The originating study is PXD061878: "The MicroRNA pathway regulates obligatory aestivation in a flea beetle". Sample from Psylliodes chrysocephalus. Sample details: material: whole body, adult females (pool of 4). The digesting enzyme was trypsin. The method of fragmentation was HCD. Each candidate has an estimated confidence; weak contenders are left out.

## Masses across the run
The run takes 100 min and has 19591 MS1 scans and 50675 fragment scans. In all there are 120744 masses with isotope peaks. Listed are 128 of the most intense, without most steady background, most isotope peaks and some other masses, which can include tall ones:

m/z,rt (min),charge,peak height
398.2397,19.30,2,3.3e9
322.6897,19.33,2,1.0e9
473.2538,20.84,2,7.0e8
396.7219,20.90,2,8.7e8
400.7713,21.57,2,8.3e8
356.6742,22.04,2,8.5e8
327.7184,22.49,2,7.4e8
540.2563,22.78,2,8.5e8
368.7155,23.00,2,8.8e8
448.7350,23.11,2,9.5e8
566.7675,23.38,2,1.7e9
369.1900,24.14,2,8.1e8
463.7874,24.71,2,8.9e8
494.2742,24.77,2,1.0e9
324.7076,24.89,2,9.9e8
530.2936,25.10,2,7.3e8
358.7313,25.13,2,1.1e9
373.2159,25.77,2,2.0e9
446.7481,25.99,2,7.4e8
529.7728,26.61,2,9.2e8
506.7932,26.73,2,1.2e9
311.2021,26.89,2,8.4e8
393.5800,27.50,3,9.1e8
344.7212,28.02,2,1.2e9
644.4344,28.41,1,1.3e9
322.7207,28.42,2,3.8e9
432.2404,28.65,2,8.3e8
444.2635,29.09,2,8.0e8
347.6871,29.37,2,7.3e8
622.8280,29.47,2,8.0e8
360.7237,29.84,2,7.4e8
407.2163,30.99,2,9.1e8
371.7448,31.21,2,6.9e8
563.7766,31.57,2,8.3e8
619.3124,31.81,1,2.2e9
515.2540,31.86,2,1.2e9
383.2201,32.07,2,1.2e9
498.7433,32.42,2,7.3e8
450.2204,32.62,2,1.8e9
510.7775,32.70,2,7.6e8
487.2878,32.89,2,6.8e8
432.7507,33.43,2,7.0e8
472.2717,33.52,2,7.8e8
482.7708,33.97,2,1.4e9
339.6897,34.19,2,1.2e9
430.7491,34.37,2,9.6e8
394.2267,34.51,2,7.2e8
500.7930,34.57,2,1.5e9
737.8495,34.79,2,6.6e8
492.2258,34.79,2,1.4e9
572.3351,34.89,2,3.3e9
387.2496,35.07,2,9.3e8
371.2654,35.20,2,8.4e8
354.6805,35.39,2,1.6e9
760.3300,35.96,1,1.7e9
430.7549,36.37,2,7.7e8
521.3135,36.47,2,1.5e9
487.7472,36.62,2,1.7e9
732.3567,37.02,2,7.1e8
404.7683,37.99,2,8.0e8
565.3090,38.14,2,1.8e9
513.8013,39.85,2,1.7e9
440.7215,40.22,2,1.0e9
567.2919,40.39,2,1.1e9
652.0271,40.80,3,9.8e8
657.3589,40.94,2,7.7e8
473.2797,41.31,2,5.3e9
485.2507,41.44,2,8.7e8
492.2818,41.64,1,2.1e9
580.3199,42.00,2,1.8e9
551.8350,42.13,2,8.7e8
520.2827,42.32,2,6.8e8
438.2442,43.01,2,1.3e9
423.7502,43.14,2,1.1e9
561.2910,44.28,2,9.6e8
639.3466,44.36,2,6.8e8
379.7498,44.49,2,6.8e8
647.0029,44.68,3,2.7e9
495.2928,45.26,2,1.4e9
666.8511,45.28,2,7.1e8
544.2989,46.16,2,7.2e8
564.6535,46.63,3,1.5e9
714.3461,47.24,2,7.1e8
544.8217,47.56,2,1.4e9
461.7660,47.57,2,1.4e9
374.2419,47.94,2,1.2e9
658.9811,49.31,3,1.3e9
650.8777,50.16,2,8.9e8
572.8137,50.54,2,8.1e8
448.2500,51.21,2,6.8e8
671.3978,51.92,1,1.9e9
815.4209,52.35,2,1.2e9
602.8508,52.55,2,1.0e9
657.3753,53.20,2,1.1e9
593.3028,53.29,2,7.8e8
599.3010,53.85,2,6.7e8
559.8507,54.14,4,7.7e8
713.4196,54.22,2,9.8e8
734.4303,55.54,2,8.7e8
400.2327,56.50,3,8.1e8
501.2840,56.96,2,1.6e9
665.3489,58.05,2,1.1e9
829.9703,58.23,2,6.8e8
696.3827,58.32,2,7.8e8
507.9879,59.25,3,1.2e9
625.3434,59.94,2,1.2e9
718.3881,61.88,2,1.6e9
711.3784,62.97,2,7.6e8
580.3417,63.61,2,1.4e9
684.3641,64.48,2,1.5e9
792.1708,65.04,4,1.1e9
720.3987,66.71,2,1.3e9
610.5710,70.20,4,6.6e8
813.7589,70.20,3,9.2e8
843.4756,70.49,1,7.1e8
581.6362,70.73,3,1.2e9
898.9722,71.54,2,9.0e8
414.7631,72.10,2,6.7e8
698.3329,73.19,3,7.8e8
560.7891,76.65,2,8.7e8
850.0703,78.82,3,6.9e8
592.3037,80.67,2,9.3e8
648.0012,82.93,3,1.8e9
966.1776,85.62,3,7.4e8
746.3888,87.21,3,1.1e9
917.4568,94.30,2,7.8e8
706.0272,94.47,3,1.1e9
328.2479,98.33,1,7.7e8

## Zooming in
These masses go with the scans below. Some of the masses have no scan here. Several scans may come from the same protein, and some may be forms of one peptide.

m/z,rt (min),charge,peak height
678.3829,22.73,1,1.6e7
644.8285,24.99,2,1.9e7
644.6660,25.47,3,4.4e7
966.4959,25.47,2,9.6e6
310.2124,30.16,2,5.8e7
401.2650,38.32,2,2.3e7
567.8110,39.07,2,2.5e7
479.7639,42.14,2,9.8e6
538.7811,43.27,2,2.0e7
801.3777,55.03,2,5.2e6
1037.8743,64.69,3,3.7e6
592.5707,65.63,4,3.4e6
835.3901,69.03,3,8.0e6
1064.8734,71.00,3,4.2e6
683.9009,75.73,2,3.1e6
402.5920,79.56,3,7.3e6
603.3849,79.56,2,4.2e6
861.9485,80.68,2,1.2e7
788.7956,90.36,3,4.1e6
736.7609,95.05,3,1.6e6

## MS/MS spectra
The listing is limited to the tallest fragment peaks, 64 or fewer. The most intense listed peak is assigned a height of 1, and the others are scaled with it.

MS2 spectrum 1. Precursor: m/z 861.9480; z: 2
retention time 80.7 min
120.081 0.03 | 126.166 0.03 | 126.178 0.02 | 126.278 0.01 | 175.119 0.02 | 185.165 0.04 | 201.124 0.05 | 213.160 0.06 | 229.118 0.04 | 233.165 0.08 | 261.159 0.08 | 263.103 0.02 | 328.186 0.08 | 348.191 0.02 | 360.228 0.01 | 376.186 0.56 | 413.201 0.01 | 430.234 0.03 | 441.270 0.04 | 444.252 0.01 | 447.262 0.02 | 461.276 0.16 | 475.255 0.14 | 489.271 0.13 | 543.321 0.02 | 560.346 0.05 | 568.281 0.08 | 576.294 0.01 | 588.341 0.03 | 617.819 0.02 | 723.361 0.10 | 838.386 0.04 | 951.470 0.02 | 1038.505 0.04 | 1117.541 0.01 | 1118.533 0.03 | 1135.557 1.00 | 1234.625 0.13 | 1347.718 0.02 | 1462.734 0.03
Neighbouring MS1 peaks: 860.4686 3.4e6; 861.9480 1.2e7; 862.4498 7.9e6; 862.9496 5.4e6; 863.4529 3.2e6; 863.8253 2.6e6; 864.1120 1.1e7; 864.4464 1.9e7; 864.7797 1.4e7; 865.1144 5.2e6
Top candidate: LFDIVPSLDFC[Carbamidomethyl]QIR
How sure: 0.99
Identified fragments: 1135.557 -> y9; 376.186 -> b3; 461.276 -> a4; 475.255 -> int(FDIV); 489.271 -> b4; 1234.625 -> y10; 723.361 -> y5; 568.281 -> y9^2; 261.159 -> b2; 233.165 -> a2; 328.186 -> int(DIV); 213.160 -> int(IV); 560.346 -> a5; 201.124 -> int(SL); 229.118 -> int(DI); 1038.505 -> y8; 838.386 -> y6; 185.165 -> int(IV-CO); 120.081 -> F immonium; 588.341 -> b5; 1462.734 -> y12; 1118.533 -> y9-NH3; 263.103 -> int(FD); 175.119 -> y1; 951.470 -> y7; 1347.718 -> y11; 348.191 -> a3; 617.819 -> y10^2; 576.294 -> y4; 1117.541 -> y9-H2O; 413.201 -> int(PSLD)

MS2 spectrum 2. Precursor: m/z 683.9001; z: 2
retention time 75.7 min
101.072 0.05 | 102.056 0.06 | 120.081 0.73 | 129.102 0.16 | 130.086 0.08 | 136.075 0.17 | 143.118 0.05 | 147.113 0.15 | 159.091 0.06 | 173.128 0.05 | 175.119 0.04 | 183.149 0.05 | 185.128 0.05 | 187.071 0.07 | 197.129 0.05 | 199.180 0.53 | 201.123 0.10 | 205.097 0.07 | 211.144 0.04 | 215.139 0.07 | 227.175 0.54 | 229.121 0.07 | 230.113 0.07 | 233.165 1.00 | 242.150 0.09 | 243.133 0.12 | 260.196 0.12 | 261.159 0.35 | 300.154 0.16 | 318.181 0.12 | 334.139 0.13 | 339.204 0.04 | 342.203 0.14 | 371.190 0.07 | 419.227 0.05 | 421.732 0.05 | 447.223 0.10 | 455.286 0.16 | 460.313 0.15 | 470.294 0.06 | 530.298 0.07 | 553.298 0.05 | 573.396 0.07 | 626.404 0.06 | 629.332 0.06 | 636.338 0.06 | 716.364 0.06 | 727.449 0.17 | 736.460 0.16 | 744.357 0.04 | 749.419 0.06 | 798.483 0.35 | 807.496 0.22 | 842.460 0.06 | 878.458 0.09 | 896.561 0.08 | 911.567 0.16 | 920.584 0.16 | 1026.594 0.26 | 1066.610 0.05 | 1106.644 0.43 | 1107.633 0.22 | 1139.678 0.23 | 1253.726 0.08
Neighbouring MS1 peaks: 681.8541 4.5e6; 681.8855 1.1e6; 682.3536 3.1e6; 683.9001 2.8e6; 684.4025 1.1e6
Top candidate: LFGELAYISIIK
How sure: 0.99
Identified fragments: 233.165 -> a2; 120.081 -> F immonium; 227.175 -> int(II); 199.180 -> int(II-CO); 1106.644 -> y10; 261.159 -> b2; 807.496 -> y7; 136.075 -> Y immonium; 920.584 -> y8; 736.460 -> y6; 300.154 -> int(GEL); 129.102 -> y1-H2O; 460.313 -> y4; 147.113 -> y1; 334.139 -> int(FGE); 243.133 -> int(EL); 260.196 -> y2; 318.181 -> b3; 201.123 -> int(IS); 447.223 -> b4; 130.086 -> y1-NH3; 371.190 -> int(GELA); 573.396 -> y5; 187.071 -> int(GE); 215.139 -> int(EL-CO); 205.097 -> int(FG); 102.056 -> E immonium; 419.227 -> a4; 185.128 -> int(LA); 173.128 -> int(IS-CO)

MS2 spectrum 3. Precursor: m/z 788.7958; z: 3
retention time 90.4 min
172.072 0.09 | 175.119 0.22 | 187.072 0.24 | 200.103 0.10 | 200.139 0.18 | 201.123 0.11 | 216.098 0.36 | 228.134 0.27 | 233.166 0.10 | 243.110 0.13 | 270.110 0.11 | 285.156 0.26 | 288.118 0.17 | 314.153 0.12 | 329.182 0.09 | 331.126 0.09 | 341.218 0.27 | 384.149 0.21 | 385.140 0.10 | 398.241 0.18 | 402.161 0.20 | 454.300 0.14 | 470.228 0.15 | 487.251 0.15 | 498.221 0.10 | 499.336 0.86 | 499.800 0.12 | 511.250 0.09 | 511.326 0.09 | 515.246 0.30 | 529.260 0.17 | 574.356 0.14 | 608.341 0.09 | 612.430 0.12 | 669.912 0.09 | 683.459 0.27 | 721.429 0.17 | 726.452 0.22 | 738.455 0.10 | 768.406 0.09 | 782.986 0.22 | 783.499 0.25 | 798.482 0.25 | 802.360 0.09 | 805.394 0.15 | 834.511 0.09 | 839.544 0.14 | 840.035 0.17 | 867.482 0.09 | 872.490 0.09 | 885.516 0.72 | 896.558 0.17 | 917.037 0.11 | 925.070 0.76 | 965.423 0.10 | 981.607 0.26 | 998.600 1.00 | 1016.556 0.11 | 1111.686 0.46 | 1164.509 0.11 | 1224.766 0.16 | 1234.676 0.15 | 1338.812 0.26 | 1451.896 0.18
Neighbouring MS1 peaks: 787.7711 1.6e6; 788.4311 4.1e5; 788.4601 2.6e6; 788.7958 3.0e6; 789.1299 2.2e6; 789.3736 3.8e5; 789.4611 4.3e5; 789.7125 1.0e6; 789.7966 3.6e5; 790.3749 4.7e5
Top candidate: ADTNLGNLLLNLILSDAIPVKR via the M+1 peak
How sure: 0.99
Identified fragments: 998.600 -> y9; 499.336 -> y4; 925.070 -> y17^2; 885.516 -> y8; 1111.686 -> y10; 216.098 -> int(TN); 515.246 -> b5; 341.218 -> int(NLL); 683.459 -> y6; 228.134 -> int(NL); 1338.812 -> y12; 285.156 -> int(NLG); 981.607 -> y18^2; 798.482 -> y7; 187.072 -> b2; 175.119 -> y1; 726.452 -> y13^2; 782.986 -> y14^2; 384.149 -> b4-H2O; 402.161 -> b4; 1451.896 -> y13; 398.241 -> int(LGNL); 200.139 -> int(NL-CO); 896.558 -> y16^2; 288.118 -> b3; 1224.766 -> y11; 1234.676 -> b12-H2O; 487.251 -> a5; 454.300 -> int(NLLL); 839.544 -> y15^2; 499.800 -> y9^2; 270.110 -> b3-H2O; 201.123 -> int(LS); 498.221 -> b5-NH3; 385.140 -> b4-NH3; 669.912 -> y12^2; 329.182 -> int(TNL); 331.126 -> int(DTN); 172.072 -> int(GN)

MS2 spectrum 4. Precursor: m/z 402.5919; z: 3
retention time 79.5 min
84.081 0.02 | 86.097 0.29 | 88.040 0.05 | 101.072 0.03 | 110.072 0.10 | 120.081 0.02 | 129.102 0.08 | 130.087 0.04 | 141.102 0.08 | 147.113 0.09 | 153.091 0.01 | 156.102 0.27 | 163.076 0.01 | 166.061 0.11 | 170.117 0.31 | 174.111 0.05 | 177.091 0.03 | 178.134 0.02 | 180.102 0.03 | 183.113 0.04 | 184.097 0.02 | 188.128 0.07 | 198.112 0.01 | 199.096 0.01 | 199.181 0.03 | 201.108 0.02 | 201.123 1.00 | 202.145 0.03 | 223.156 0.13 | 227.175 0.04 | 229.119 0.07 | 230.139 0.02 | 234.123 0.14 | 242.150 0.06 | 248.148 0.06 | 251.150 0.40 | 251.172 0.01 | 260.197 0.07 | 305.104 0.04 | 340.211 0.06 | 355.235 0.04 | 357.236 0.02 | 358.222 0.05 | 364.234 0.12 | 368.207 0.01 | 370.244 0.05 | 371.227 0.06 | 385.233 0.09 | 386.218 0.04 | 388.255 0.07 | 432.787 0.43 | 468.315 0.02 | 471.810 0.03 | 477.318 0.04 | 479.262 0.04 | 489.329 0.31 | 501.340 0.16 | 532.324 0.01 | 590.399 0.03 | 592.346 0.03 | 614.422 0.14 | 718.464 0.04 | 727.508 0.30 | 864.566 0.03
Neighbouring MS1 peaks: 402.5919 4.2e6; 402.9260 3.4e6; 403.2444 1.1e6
Top candidate: DILHLLLQLK
How sure: 0.99
Identified fragments: 201.123 -> a2; 432.787 -> y7^2; 251.150 -> int(LH); 489.329 -> y8^2; 727.508 -> y6; 86.097 -> L/I immonium; 501.340 -> y4; 614.422 -> y5; 223.156 -> int(LH-CO); 364.234 -> int(ILH); 110.072 -> H immonium; 147.113 -> y1; 129.102 -> y1-H2O; 260.197 -> y2; 388.255 -> y3; 229.119 -> b2; 242.150 -> int(LQ); 371.227 -> y3-NH3; 88.040 -> a1; 370.244 -> y3-H2O; 130.087 -> y1-NH3; 477.318 -> int(ILHL); 355.235 -> int(LLQ); 479.262 -> b4; 227.175 -> int(IL); 199.181 -> int(IL-CO); 101.072 -> Q immonium; 864.566 -> y7; 592.346 -> b5; 468.315 -> int(LLLQ); 84.081 -> K-NH3 immonium; 251.172 -> y4^2

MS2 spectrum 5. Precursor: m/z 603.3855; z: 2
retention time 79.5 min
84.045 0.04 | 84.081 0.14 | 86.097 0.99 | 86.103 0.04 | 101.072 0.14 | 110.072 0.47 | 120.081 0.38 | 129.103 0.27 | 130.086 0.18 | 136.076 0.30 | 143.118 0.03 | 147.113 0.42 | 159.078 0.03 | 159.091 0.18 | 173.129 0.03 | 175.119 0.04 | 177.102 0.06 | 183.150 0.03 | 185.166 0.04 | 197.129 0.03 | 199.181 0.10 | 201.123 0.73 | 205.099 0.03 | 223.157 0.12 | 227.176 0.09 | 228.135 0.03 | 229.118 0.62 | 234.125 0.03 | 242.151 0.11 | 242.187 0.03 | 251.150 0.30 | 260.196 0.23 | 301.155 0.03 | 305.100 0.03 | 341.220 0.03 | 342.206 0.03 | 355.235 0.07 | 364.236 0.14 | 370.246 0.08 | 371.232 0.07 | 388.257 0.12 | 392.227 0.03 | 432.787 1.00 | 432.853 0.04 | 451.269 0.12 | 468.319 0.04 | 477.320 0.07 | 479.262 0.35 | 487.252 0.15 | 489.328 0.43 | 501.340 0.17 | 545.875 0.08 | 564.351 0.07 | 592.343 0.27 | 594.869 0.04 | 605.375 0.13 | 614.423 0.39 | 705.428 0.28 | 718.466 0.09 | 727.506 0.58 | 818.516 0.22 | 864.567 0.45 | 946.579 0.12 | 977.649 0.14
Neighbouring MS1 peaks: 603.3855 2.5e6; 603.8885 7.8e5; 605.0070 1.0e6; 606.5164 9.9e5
The same neutral mass as scan 4, in a different charge state and at about the same time. Recurring here: that scan's y2, y3, y4, y5, y6, y7, y7^2 and y8^2.
Top candidate: DILHLLLQLK
How sure: 0.99
Identified fragments: 432.787 -> y7^2; 86.097 -> L/I immonium; 201.123 -> a2; 229.118 -> b2; 727.506 -> y6; 110.072 -> H immonium; 864.567 -> y7; 489.328 -> y8^2; 147.113 -> y1; 614.423 -> y5; 479.262 -> b4; 251.150 -> int(LH); 705.428 -> b6; 592.343 -> b5; 129.103 -> y1-H2O; 260.196 -> y2; 818.516 -> b7; 130.086 -> y1-NH3; 501.340 -> y4; 364.236 -> int(ILH); 84.081 -> K-NH3 immonium; 977.649 -> y8; 101.072 -> Q immonium; 451.269 -> a4; 946.579 -> b8; 388.257 -> y3; 223.157 -> int(LH-CO); 242.151 -> int(LQ); 199.181 -> int(IL-CO); 227.176 -> int(IL); 370.246 -> y3-H2O; 545.875 -> y9^2; 371.232 -> y3-NH3; 355.235 -> int(LLQ); 477.320 -> int(ILHL); 564.351 -> a5; 84.045 -> Q-NH3 immonium; 594.869 -> precursor-NH3^2; 468.319 -> int(LLLQ); 342.206 -> b3; 242.187 -> y2-H2O

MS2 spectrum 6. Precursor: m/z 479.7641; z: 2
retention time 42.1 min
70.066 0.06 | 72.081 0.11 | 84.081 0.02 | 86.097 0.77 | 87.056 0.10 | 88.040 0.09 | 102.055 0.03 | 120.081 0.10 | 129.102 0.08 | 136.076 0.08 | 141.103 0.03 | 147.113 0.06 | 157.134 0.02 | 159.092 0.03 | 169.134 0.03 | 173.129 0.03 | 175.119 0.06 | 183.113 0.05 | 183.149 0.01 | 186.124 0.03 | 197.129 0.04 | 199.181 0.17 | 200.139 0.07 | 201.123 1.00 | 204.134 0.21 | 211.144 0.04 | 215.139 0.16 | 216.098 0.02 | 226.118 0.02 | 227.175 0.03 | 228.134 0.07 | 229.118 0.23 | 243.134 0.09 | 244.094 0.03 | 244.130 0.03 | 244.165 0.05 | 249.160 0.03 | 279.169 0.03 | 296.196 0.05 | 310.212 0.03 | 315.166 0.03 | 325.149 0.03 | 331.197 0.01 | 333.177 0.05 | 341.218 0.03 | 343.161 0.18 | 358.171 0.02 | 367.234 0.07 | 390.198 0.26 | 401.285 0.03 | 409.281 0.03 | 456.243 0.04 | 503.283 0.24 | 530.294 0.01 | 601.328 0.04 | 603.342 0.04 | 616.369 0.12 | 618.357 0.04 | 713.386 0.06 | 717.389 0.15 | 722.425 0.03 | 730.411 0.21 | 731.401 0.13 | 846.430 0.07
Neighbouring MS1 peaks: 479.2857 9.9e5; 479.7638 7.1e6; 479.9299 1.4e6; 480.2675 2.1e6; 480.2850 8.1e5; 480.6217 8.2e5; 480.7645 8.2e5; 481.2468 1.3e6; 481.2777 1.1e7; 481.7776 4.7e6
Top candidate: DLNLLGEGK
How sure: 0.99
Identified fragments: 201.123 -> a2; 86.097 -> L/I immonium; 390.198 -> y4; 503.283 -> y5; 229.118 -> b2; 204.134 -> y2; 730.411 -> y7; 343.161 -> b3; 199.181 -> int(LL-CO); 616.369 -> y6; 87.056 -> N immonium; 88.040 -> a1; 129.102 -> y1-H2O; 228.134 -> int(LN); 200.139 -> int(LN-CO); 147.113 -> y1; 713.386 -> y7-NH3; 333.177 -> y3; 456.243 -> b4; 244.094 -> int(GEG); 186.124 -> y2-H2O; 227.175 -> int(LL); 325.149 -> b3-H2O; 102.055 -> E immonium; 315.166 -> a3; 341.218 -> int(LNL); 84.081 -> K-NH3 immonium

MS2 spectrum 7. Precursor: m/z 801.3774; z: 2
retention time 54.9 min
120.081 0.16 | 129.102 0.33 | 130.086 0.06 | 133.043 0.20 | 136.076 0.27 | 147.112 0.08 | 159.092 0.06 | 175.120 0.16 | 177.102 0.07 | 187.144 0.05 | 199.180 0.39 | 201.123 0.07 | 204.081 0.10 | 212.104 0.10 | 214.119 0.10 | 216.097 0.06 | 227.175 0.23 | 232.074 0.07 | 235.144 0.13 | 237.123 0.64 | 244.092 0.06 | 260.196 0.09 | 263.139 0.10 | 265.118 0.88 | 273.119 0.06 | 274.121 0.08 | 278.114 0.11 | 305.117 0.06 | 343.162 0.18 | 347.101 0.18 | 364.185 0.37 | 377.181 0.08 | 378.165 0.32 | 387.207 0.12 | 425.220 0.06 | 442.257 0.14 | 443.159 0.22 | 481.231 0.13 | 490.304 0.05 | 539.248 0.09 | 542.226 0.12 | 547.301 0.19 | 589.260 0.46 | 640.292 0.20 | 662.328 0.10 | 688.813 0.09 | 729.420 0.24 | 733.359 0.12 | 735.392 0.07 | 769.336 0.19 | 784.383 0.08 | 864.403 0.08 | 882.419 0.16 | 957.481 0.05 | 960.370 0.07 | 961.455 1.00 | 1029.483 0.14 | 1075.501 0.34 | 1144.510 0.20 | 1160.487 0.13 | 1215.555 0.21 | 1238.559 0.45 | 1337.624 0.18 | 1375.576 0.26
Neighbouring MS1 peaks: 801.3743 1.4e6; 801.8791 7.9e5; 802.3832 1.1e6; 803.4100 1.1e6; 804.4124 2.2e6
Top candidate: ILC[Carbamidomethyl]ADFLETNYDK
How sure: 0.99
Identified fragments: 199.180 -> a2; 129.102 -> y1-H2O; 136.076 -> Y immonium; 1375.576 -> y11; 227.175 -> b2; 1215.555 -> y10; 1144.510 -> y9; 133.043 -> C(cam) immonium; 640.292 -> y5; 769.336 -> y6; 347.101 -> int(C[Carbamidomethyl]AD); 882.419 -> y7; 120.081 -> F immonium; 1029.483 -> y8; 387.207 -> b3; 539.248 -> y4; 147.112 -> y1; 864.403 -> y7-H2O; 130.086 -> y1-NH3
Probably co-isolated: TYVYNPMADSWVR/2 at m/z 801.37, with 175.120 -> y1; 265.118 -> b2; 364.185 -> b3; 547.301 -> y4; 662.328 -> y5; 733.359 -> y6; 961.455 -> y8; 1075.501 -> y9; 1238.559 -> y10; 1337.624 -> y11

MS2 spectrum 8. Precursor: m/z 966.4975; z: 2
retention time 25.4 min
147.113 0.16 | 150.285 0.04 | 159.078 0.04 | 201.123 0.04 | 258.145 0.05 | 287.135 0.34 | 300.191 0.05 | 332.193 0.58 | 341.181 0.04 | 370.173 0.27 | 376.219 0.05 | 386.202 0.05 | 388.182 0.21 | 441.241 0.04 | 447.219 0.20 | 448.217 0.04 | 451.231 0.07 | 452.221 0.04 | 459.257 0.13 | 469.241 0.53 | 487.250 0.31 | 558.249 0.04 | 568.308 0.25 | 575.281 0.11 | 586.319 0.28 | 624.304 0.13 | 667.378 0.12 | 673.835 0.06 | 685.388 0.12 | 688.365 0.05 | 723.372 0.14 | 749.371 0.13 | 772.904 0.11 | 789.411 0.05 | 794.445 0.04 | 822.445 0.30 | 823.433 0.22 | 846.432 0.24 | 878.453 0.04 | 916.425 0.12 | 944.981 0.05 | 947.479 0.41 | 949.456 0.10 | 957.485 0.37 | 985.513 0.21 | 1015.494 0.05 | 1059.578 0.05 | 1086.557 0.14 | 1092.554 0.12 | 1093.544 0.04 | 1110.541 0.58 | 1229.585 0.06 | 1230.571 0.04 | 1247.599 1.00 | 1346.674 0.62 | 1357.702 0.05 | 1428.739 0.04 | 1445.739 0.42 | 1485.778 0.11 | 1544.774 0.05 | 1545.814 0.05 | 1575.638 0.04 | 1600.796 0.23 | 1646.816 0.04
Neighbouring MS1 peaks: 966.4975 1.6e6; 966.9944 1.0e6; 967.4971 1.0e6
Top candidate: TGQTVVVHYTGTLQDGQK
How sure: 0.99
Identified fragments: 1247.599 -> y11; 1346.674 -> y12; 332.193 -> y3; 1110.541 -> y10; 469.241 -> b5-H2O; 1445.739 -> y13; 947.479 -> y9; 957.485 -> precursor-H2O^2; 287.135 -> b3; 487.250 -> b5; 822.445 -> b8; 586.319 -> b6; 370.173 -> b4-H2O; 568.308 -> b6-H2O; 846.432 -> y8; 1600.796 -> b15; 823.433 -> y15^2; 388.182 -> b4; 985.513 -> b9; 447.219 -> y4; 147.113 -> y1; 1086.557 -> b10; 723.372 -> y13^2; 459.257 -> a5; 624.304 -> y11^2; 667.378 -> b7-H2O; 685.388 -> b7; 772.904 -> y14^2; 575.281 -> y5; 1485.778 -> b14; 1229.585 -> y11-H2O; 673.835 -> y12^2; 688.365 -> y6; 300.191 -> int(TVV); 258.145 -> y2-NH3; 1357.702 -> b13; 789.411 -> y7; 386.202 -> int(GQTV); 1230.571 -> y11-NH3; 201.123 -> int(TV); 878.453 -> y16-H2O^2; 159.078 -> b2; 558.249 -> y5-NH3

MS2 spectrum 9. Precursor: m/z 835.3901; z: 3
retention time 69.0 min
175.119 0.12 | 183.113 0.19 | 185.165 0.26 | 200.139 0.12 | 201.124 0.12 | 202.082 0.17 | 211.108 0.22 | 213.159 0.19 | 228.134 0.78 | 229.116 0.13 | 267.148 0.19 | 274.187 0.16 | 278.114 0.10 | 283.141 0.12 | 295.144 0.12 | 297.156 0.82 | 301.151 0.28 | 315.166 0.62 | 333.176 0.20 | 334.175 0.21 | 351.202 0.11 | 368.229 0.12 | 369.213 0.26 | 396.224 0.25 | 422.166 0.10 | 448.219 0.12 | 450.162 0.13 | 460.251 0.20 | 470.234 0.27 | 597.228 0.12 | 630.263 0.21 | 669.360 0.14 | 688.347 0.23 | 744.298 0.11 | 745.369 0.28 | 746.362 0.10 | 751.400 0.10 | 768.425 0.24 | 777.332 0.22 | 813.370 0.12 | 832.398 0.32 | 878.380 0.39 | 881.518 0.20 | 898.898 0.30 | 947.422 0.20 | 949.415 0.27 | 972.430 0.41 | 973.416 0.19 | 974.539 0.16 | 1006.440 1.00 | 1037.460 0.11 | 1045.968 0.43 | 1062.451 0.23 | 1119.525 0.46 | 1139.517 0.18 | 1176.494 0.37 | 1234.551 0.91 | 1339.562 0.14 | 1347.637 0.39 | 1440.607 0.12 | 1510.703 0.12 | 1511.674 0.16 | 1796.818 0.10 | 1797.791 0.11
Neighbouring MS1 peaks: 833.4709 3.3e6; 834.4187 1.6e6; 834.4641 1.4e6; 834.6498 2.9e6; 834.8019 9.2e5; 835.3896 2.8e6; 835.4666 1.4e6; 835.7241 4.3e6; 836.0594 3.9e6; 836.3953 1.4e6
Top candidate: INSVFFGDNYIDLGATFC[Carbamidomethyl]HGEK
How sure: 0.99
Identified fragments: 1006.440 -> y9; 1234.551 -> y11; 297.156 -> b3-H2O; 228.134 -> b2; 315.166 -> b3; 1119.525 -> y10; 1045.968 -> y18^2; 972.430 -> y17^2; 1347.637 -> y12; 878.380 -> y7; 898.898 -> y16^2; 301.151 -> int(NSV); 470.234 -> y4; 949.415 -> y8; 396.224 -> b4-H2O; 777.332 -> y6; 211.108 -> b2-NH3; 630.263 -> y5; 334.175 -> int(SVF); 333.176 -> y3; 267.148 -> int(FF-CO); 1139.517 -> b10-H2O; 202.082 -> int(NS); 450.162 -> int(GDNY); 229.116 -> int(ID); 295.144 -> int(FF); 448.219 -> int(NSVF); 200.139 -> a2; 283.141 -> int(NSV-H2O); 1510.703 -> y13; 201.124 -> int(ID-CO); 1037.460 -> y18-NH3^2; 278.114 -> int(NY)

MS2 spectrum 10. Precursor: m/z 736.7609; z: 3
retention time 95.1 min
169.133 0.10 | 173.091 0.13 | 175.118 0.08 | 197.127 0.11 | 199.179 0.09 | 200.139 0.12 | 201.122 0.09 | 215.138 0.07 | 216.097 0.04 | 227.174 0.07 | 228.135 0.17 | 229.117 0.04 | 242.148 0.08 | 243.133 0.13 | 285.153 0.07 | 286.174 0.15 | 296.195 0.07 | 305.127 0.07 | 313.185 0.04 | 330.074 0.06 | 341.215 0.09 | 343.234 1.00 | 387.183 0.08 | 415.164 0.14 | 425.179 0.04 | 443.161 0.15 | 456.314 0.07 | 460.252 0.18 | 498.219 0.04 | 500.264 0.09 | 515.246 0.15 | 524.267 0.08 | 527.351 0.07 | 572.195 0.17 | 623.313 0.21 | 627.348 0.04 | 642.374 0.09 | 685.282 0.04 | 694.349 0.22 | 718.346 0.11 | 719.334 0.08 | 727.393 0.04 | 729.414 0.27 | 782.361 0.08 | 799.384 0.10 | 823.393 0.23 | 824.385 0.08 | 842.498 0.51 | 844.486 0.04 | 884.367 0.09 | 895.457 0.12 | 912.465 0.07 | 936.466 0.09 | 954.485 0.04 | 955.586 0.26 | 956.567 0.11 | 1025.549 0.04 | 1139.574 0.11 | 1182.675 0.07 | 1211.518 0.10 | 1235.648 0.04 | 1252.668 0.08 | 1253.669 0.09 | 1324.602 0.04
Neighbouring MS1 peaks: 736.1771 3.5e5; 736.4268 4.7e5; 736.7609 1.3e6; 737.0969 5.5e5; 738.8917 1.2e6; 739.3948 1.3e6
Top candidate: ADTNLGNLLLNLILSDAIPVK via the M+1 peak
How sure: 0.98
Identified fragments: 343.234 -> y3; 842.498 -> y8; 729.414 -> y7; 955.586 -> y9; 515.246 -> b5; 895.457 -> b9-NH3; 1139.574 -> b11; 799.384 -> b8; 642.374 -> y6; 1253.669 -> b12 M+1; 341.215 -> int(NLL); 782.361 -> b8-NH3; 1252.668 -> b12; 387.183 -> int(LSDA); 527.351 -> y5; 456.314 -> y4; 912.465 -> b9; 285.153 -> int(NLG); 1025.549 -> b10; 313.185 -> y6-NH3^2; 1235.648 -> b12-NH3; 498.219 -> b5-NH3

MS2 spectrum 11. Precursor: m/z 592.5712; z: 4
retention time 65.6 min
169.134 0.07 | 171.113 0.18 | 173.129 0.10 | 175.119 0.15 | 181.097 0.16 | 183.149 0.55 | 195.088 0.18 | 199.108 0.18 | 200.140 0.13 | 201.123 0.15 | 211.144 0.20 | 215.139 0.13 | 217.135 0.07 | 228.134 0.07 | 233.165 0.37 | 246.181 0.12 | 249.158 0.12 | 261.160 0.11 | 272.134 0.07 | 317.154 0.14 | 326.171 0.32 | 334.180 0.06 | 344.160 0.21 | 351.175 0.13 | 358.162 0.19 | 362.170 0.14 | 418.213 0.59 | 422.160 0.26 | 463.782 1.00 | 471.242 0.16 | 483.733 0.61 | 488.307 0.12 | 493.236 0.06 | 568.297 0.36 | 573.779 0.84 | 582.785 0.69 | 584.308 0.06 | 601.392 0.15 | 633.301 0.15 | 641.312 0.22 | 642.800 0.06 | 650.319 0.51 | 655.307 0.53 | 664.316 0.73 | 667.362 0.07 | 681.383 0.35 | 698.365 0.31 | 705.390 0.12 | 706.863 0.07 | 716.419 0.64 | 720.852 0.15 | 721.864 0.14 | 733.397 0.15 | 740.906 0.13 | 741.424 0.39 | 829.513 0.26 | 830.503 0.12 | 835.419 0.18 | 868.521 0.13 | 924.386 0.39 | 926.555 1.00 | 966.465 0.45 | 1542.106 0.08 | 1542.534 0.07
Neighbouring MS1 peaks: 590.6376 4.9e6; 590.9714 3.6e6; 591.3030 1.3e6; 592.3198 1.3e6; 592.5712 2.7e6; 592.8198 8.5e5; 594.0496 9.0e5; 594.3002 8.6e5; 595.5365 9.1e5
Top candidate: HGGVYLAHMPTYIPIDIQ[Deamidated]IVK via the M+1 peak
How sure: 0.90
Identified fragments: 926.555 -> y8; 463.782 -> y8^2; 573.779 -> b11-H2O^2; 664.316 -> b12^2; 582.785 -> b11^2; 716.419 -> y6; 483.733 -> b9^2; 418.213 -> b8^2; 183.149 -> int(IP-CO); 655.307 -> b12-H2O^2; 966.465 -> b9; 568.297 -> int(PIDIQ[Deamidated]); 681.383 -> int(PIDIQ[Deamidated]I); 326.171 -> int(PID); 698.365 -> b7; 829.513 -> y7; 344.160 -> int(PTY-H2O); 211.144 -> int(IP); 358.162 -> int(DIQ[Deamidated]); 171.113 -> int(PT-CO); 195.088 -> b2; 835.419 -> b8; 199.108 -> int(PT); 471.242 -> int(IDIQ[Deamidated]); 181.097 -> int(PT-H2O); 601.392 -> y5; 720.852 -> b13^2; 362.170 -> int(PTY); 351.175 -> b4; 488.307 -> y4; 246.181 -> y2

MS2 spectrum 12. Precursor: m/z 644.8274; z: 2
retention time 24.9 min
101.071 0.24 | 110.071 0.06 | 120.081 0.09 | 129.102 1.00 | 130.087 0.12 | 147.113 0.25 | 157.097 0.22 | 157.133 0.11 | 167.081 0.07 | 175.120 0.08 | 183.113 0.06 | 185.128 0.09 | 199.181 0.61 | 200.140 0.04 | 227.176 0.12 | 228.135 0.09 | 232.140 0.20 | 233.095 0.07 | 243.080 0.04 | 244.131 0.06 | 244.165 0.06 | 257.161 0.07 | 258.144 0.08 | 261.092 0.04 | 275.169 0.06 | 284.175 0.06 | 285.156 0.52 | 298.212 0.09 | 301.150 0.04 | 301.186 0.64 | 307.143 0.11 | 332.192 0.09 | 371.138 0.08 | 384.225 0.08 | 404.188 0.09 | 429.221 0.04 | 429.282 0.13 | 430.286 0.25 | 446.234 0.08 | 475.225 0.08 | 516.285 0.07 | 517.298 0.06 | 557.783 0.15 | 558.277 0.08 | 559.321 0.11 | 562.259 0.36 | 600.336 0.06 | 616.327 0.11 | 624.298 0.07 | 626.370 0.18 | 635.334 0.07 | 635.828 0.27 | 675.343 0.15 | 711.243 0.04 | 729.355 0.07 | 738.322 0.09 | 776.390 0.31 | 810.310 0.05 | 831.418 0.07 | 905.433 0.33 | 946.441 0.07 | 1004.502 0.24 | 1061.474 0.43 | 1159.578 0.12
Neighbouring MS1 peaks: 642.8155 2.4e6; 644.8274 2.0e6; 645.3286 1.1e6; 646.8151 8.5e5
Top candidate: GVQVETLSAGDGR
How sure: 0.99
Identified fragments: 129.102 -> a2; 285.156 -> b3; 562.259 -> y6; 905.433 -> y9; 776.390 -> y8; 635.828 -> precursor-H2O^2; 1004.502 -> y10; 101.071 -> Q immonium; 157.097 -> b2; 232.140 -> y2; 675.343 -> y7; 557.783 -> y11-H2O^2; 228.135 -> int(VQ); 404.188 -> y4; 384.225 -> b4; 175.120 -> y1; 475.225 -> y5; 257.161 -> a3; 200.140 -> int(VQ-CO)
Probably co-isolated: KGDEWILNGQK/2 at m/z 644.34, with 147.113 -> y1; 275.169 -> y2; 301.150 -> b3; 332.192 -> y3; 446.234 -> y4; 559.321 -> y5; 729.355 -> b6; 1159.578 -> y10

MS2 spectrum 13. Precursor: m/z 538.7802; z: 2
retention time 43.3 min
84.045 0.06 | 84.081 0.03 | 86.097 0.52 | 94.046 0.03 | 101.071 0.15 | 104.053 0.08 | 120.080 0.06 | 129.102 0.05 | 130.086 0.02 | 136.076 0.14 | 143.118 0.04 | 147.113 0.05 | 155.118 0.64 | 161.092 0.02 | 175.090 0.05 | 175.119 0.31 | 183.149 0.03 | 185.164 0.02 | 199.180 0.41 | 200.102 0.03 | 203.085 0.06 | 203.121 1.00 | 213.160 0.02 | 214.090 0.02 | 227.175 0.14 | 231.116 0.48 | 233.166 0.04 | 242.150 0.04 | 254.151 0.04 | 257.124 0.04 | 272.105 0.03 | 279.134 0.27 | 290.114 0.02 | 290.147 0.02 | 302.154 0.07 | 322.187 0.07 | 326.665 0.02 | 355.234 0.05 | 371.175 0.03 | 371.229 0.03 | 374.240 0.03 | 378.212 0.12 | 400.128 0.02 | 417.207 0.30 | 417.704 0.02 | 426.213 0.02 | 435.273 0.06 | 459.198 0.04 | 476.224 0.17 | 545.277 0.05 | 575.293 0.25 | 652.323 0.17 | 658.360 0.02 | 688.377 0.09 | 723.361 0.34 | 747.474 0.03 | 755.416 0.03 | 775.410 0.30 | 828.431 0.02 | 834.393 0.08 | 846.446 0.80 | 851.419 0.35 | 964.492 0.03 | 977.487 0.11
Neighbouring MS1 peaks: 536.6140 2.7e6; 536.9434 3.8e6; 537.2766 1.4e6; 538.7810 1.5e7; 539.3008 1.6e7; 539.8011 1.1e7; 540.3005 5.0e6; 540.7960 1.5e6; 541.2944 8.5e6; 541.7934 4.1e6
Top candidate: VMASLVWDR
How sure: 0.99
Identified fragments: 203.121 -> a2; 846.446 -> y7; 86.097 -> L/I immonium; 231.116 -> b2; 175.119 -> y1; 775.410 -> y6; 575.293 -> y4; 476.224 -> y3; 977.487 -> y8; 688.377 -> y5; 104.053 -> M immonium; 302.154 -> b3; 203.085 -> int(MA); 175.090 -> int(MA-CO); 459.198 -> y3-NH3; 371.229 -> int(ASLV); 272.105 -> int(MAS-H2O); 371.175 -> b4-H2O; 828.431 -> y7-H2O; 290.114 -> int(MAS); 213.160 -> int(LV); 185.164 -> int(LV-CO); 290.147 -> y2

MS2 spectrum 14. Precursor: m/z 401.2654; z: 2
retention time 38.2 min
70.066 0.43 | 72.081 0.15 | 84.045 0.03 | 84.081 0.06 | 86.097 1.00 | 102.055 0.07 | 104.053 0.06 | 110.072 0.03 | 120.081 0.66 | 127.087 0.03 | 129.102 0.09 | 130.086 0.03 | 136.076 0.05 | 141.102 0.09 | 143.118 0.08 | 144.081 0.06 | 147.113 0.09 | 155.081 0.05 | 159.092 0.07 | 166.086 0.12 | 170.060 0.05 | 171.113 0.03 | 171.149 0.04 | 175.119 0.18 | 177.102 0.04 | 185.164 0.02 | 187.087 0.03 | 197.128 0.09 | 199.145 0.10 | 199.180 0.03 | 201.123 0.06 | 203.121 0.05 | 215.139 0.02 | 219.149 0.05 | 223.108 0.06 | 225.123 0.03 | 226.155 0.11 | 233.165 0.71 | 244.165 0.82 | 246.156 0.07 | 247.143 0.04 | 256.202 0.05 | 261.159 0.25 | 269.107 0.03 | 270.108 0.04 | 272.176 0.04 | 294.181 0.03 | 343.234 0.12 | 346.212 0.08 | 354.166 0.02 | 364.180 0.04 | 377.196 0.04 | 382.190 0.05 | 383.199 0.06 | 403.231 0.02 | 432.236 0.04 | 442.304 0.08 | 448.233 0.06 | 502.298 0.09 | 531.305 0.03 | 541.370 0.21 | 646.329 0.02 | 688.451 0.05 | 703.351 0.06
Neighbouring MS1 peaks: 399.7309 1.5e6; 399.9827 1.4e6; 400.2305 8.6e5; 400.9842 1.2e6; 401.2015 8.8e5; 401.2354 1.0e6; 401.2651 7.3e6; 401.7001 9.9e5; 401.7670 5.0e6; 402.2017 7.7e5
Top candidate: LFVVVPK
How sure: 0.99
Identified fragments: 86.097 -> L/I immonium; 244.165 -> y2; 233.165 -> a2; 120.081 -> F immonium; 70.066 -> P immonium; 261.159 -> b2; 541.370 -> y5; 72.081 -> V immonium; 343.234 -> y3; 226.155 -> y2-H2O; 199.145 -> int(VV); 197.128 -> int(VP); 147.113 -> y1; 129.102 -> y1-H2O; 346.212 -> int(FVV); 442.304 -> y4; 84.081 -> K-NH3 immonium; 219.149 -> int(FV-CO); 247.143 -> int(FV); 171.149 -> int(VV-CO); 130.086 -> y1-NH3

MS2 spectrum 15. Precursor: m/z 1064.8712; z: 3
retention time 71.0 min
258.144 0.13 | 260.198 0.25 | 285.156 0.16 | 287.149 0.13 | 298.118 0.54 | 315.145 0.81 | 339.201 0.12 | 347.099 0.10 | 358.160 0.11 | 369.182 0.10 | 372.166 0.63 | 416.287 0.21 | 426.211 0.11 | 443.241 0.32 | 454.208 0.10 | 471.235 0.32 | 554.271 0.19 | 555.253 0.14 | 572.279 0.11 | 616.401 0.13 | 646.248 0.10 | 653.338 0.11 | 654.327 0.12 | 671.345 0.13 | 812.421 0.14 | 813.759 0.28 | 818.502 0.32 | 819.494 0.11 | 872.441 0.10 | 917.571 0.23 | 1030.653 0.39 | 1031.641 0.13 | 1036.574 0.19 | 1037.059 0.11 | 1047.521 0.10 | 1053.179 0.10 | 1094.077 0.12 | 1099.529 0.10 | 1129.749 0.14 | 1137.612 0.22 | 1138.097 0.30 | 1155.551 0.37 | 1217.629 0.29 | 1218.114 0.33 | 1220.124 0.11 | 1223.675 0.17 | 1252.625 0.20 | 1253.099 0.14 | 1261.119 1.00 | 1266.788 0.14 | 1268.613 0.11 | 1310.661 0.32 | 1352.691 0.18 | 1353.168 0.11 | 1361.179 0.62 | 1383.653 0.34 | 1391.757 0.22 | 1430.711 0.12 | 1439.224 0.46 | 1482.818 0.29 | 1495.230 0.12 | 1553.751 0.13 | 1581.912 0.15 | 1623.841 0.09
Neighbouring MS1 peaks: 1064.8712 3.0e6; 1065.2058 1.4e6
Top candidate: WQGVTVSC[Carbamidomethyl]SDNTQFVTDHVIVTTSLGVLK via the M+1 peak
How sure: 0.99
Identified fragments: 1261.119 -> y23^2; 315.145 -> b2; 372.166 -> b3; 1361.179 -> y25^2; 298.118 -> b2-NH3; 1439.224 -> y27^2; 1030.653 -> y10; 818.502 -> y8; 1310.661 -> y24^2; 471.235 -> b4; 443.241 -> a4; 1217.629 -> y22^2; 260.198 -> y2; 917.571 -> y9; 1137.612 -> y21^2; 416.287 -> y4; 1252.625 -> y23-NH3^2; 1036.574 -> y19^2; 554.271 -> b5-H2O; 1352.691 -> y25-NH3^2; 285.156 -> int(QGV); 1581.912 -> y15; 1266.788 -> y12; 555.253 -> b5-NH3; 671.345 -> b6; 258.144 -> int(GVT); 616.401 -> y6; 287.149 -> a2; 1430.711 -> y27-NH3^2; 1094.077 -> y20^2; 654.327 -> b6-NH3; 572.279 -> b5; 653.338 -> b6-H2O; 454.208 -> b4-NH3

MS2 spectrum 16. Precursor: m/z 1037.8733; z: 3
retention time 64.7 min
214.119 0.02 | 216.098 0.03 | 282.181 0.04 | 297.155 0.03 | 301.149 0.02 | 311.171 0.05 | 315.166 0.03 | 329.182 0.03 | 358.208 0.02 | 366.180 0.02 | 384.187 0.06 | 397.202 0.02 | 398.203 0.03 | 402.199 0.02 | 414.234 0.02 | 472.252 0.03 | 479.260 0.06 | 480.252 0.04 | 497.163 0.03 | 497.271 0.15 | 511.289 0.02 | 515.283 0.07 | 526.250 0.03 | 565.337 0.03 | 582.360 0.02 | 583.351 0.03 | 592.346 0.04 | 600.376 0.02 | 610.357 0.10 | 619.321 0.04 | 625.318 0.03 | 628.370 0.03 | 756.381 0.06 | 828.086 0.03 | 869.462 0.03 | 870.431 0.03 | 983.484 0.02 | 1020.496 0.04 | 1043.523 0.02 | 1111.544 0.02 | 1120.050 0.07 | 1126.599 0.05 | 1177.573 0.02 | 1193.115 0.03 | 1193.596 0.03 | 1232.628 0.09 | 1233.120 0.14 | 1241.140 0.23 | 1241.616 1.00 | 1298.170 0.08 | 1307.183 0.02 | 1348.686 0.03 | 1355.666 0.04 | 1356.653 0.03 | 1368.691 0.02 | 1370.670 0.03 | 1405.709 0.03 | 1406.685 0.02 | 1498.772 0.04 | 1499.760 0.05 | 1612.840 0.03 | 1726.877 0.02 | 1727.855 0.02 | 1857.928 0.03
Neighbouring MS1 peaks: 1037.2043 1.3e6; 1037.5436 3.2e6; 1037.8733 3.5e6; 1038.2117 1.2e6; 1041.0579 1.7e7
Top candidate: unassigned

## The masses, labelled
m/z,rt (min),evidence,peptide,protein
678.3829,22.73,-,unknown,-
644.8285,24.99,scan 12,GVQVETLSAGDGR,peptidylprolyl isomerase (A0A9P0DBT2)
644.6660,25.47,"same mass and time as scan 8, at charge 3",TGQTVVVHYTGTLQDGQK,peptidylprolyl isomerase (A0A9P0DBT2)
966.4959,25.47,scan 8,TGQTVVVHYTGTLQDGQK,peptidylprolyl isomerase (A0A9P0DBT2)
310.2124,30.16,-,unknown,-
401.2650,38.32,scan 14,LFVVVPK,RRM domain-containing protein (A0A9P0CS20)
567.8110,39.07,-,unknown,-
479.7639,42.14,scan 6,DLNLLGEGK,Amine oxidase (A0A9P0GFJ3)
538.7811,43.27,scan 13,VMASLVWDR,Citrate synthase (A0A9P0CYN4)
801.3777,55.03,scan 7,ILC[Carbamidomethyl]ADFLETNYDK,Protein Mo25 (A0A9P0CK30)
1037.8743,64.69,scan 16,unknown,-
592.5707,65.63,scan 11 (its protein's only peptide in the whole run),HGGVYLAHMPTYIPIDIQ[Deamidated]IVK via the M+1 peak,Cytochrome P450 (A0A9P0CKY4) (rests on one peptide)
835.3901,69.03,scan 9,INSVFFGDNYIDLGATFC[Carbamidomethyl]HGEK,Amine oxidase (A0A9P0GFJ3)
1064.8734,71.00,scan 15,WQGVTVSC[Carbamidomethyl]SDNTQFVTDHVIVTTSLGVLK via the M+1 peak,Amine oxidase (A0A9P0GFJ3)
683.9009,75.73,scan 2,LFGELAYISIIK,RRM domain-containing protein (A0A9P0CS20)
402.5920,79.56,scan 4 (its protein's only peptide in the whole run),DILHLLLQLK,Cytochrome P450 (A0A9P0CKY4) (rests on one peptide)
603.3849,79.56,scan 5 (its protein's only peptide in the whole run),DILHLLLQLK,Cytochrome P450 (A0A9P0CKY4) (rests on one peptide)
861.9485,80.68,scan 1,LFDIVPSLDFC[Carbamidomethyl]QIR,RRM domain-containing protein (A0A9P0CS20)
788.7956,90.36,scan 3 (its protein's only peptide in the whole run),ADTNLGNLLLNLILSDAIPVKR via the M+1 peak,RanBD1 domain-containing protein (A0A9P0CU66) (rests on one peptide)
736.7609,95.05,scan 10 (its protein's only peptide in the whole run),ADTNLGNLLLNLILSDAIPVK via the M+1 peak,RanBD1 domain-containing protein (A0A9P0CU66) (rests on one peptide)

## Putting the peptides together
- Scans 1, 2 and 14: 3 peptides of RRM domain-containing protein (PSYICH_LOCUS6091, A0A9P0CS20). These scans cover residues 112-118, 131-142 and 246-259 of its 484 residues.
- Scans 3 and 10: 2 peptides of RanBD1 domain-containing protein (PSYICH_LOCUS5759, A0A9P0CU66). These scans cover residues 418-439 of its 484 residues.
- Scans 4, 5 and 11: 2 peptides of Cytochrome P450 (PSYICH_LOCUS5202, A0A9P0CKY4). These scans cover residues 72-92 and 271-280 of its 514 residues.
- Scans 6, 9 and 15: 3 peptides of Amine oxidase (PSYICH_LOCUS12640, A0A9P0GFJ3). These scans cover residues 62-83, 93-101 and 247-275 of its 491 residues.
- Scans 8 and 12: 2 peptides of peptidylprolyl isomerase (PSYICH_LOCUS14535, A0A9P0DBT2). These scans cover residues 2-14 and 19-36 of its 108 residues.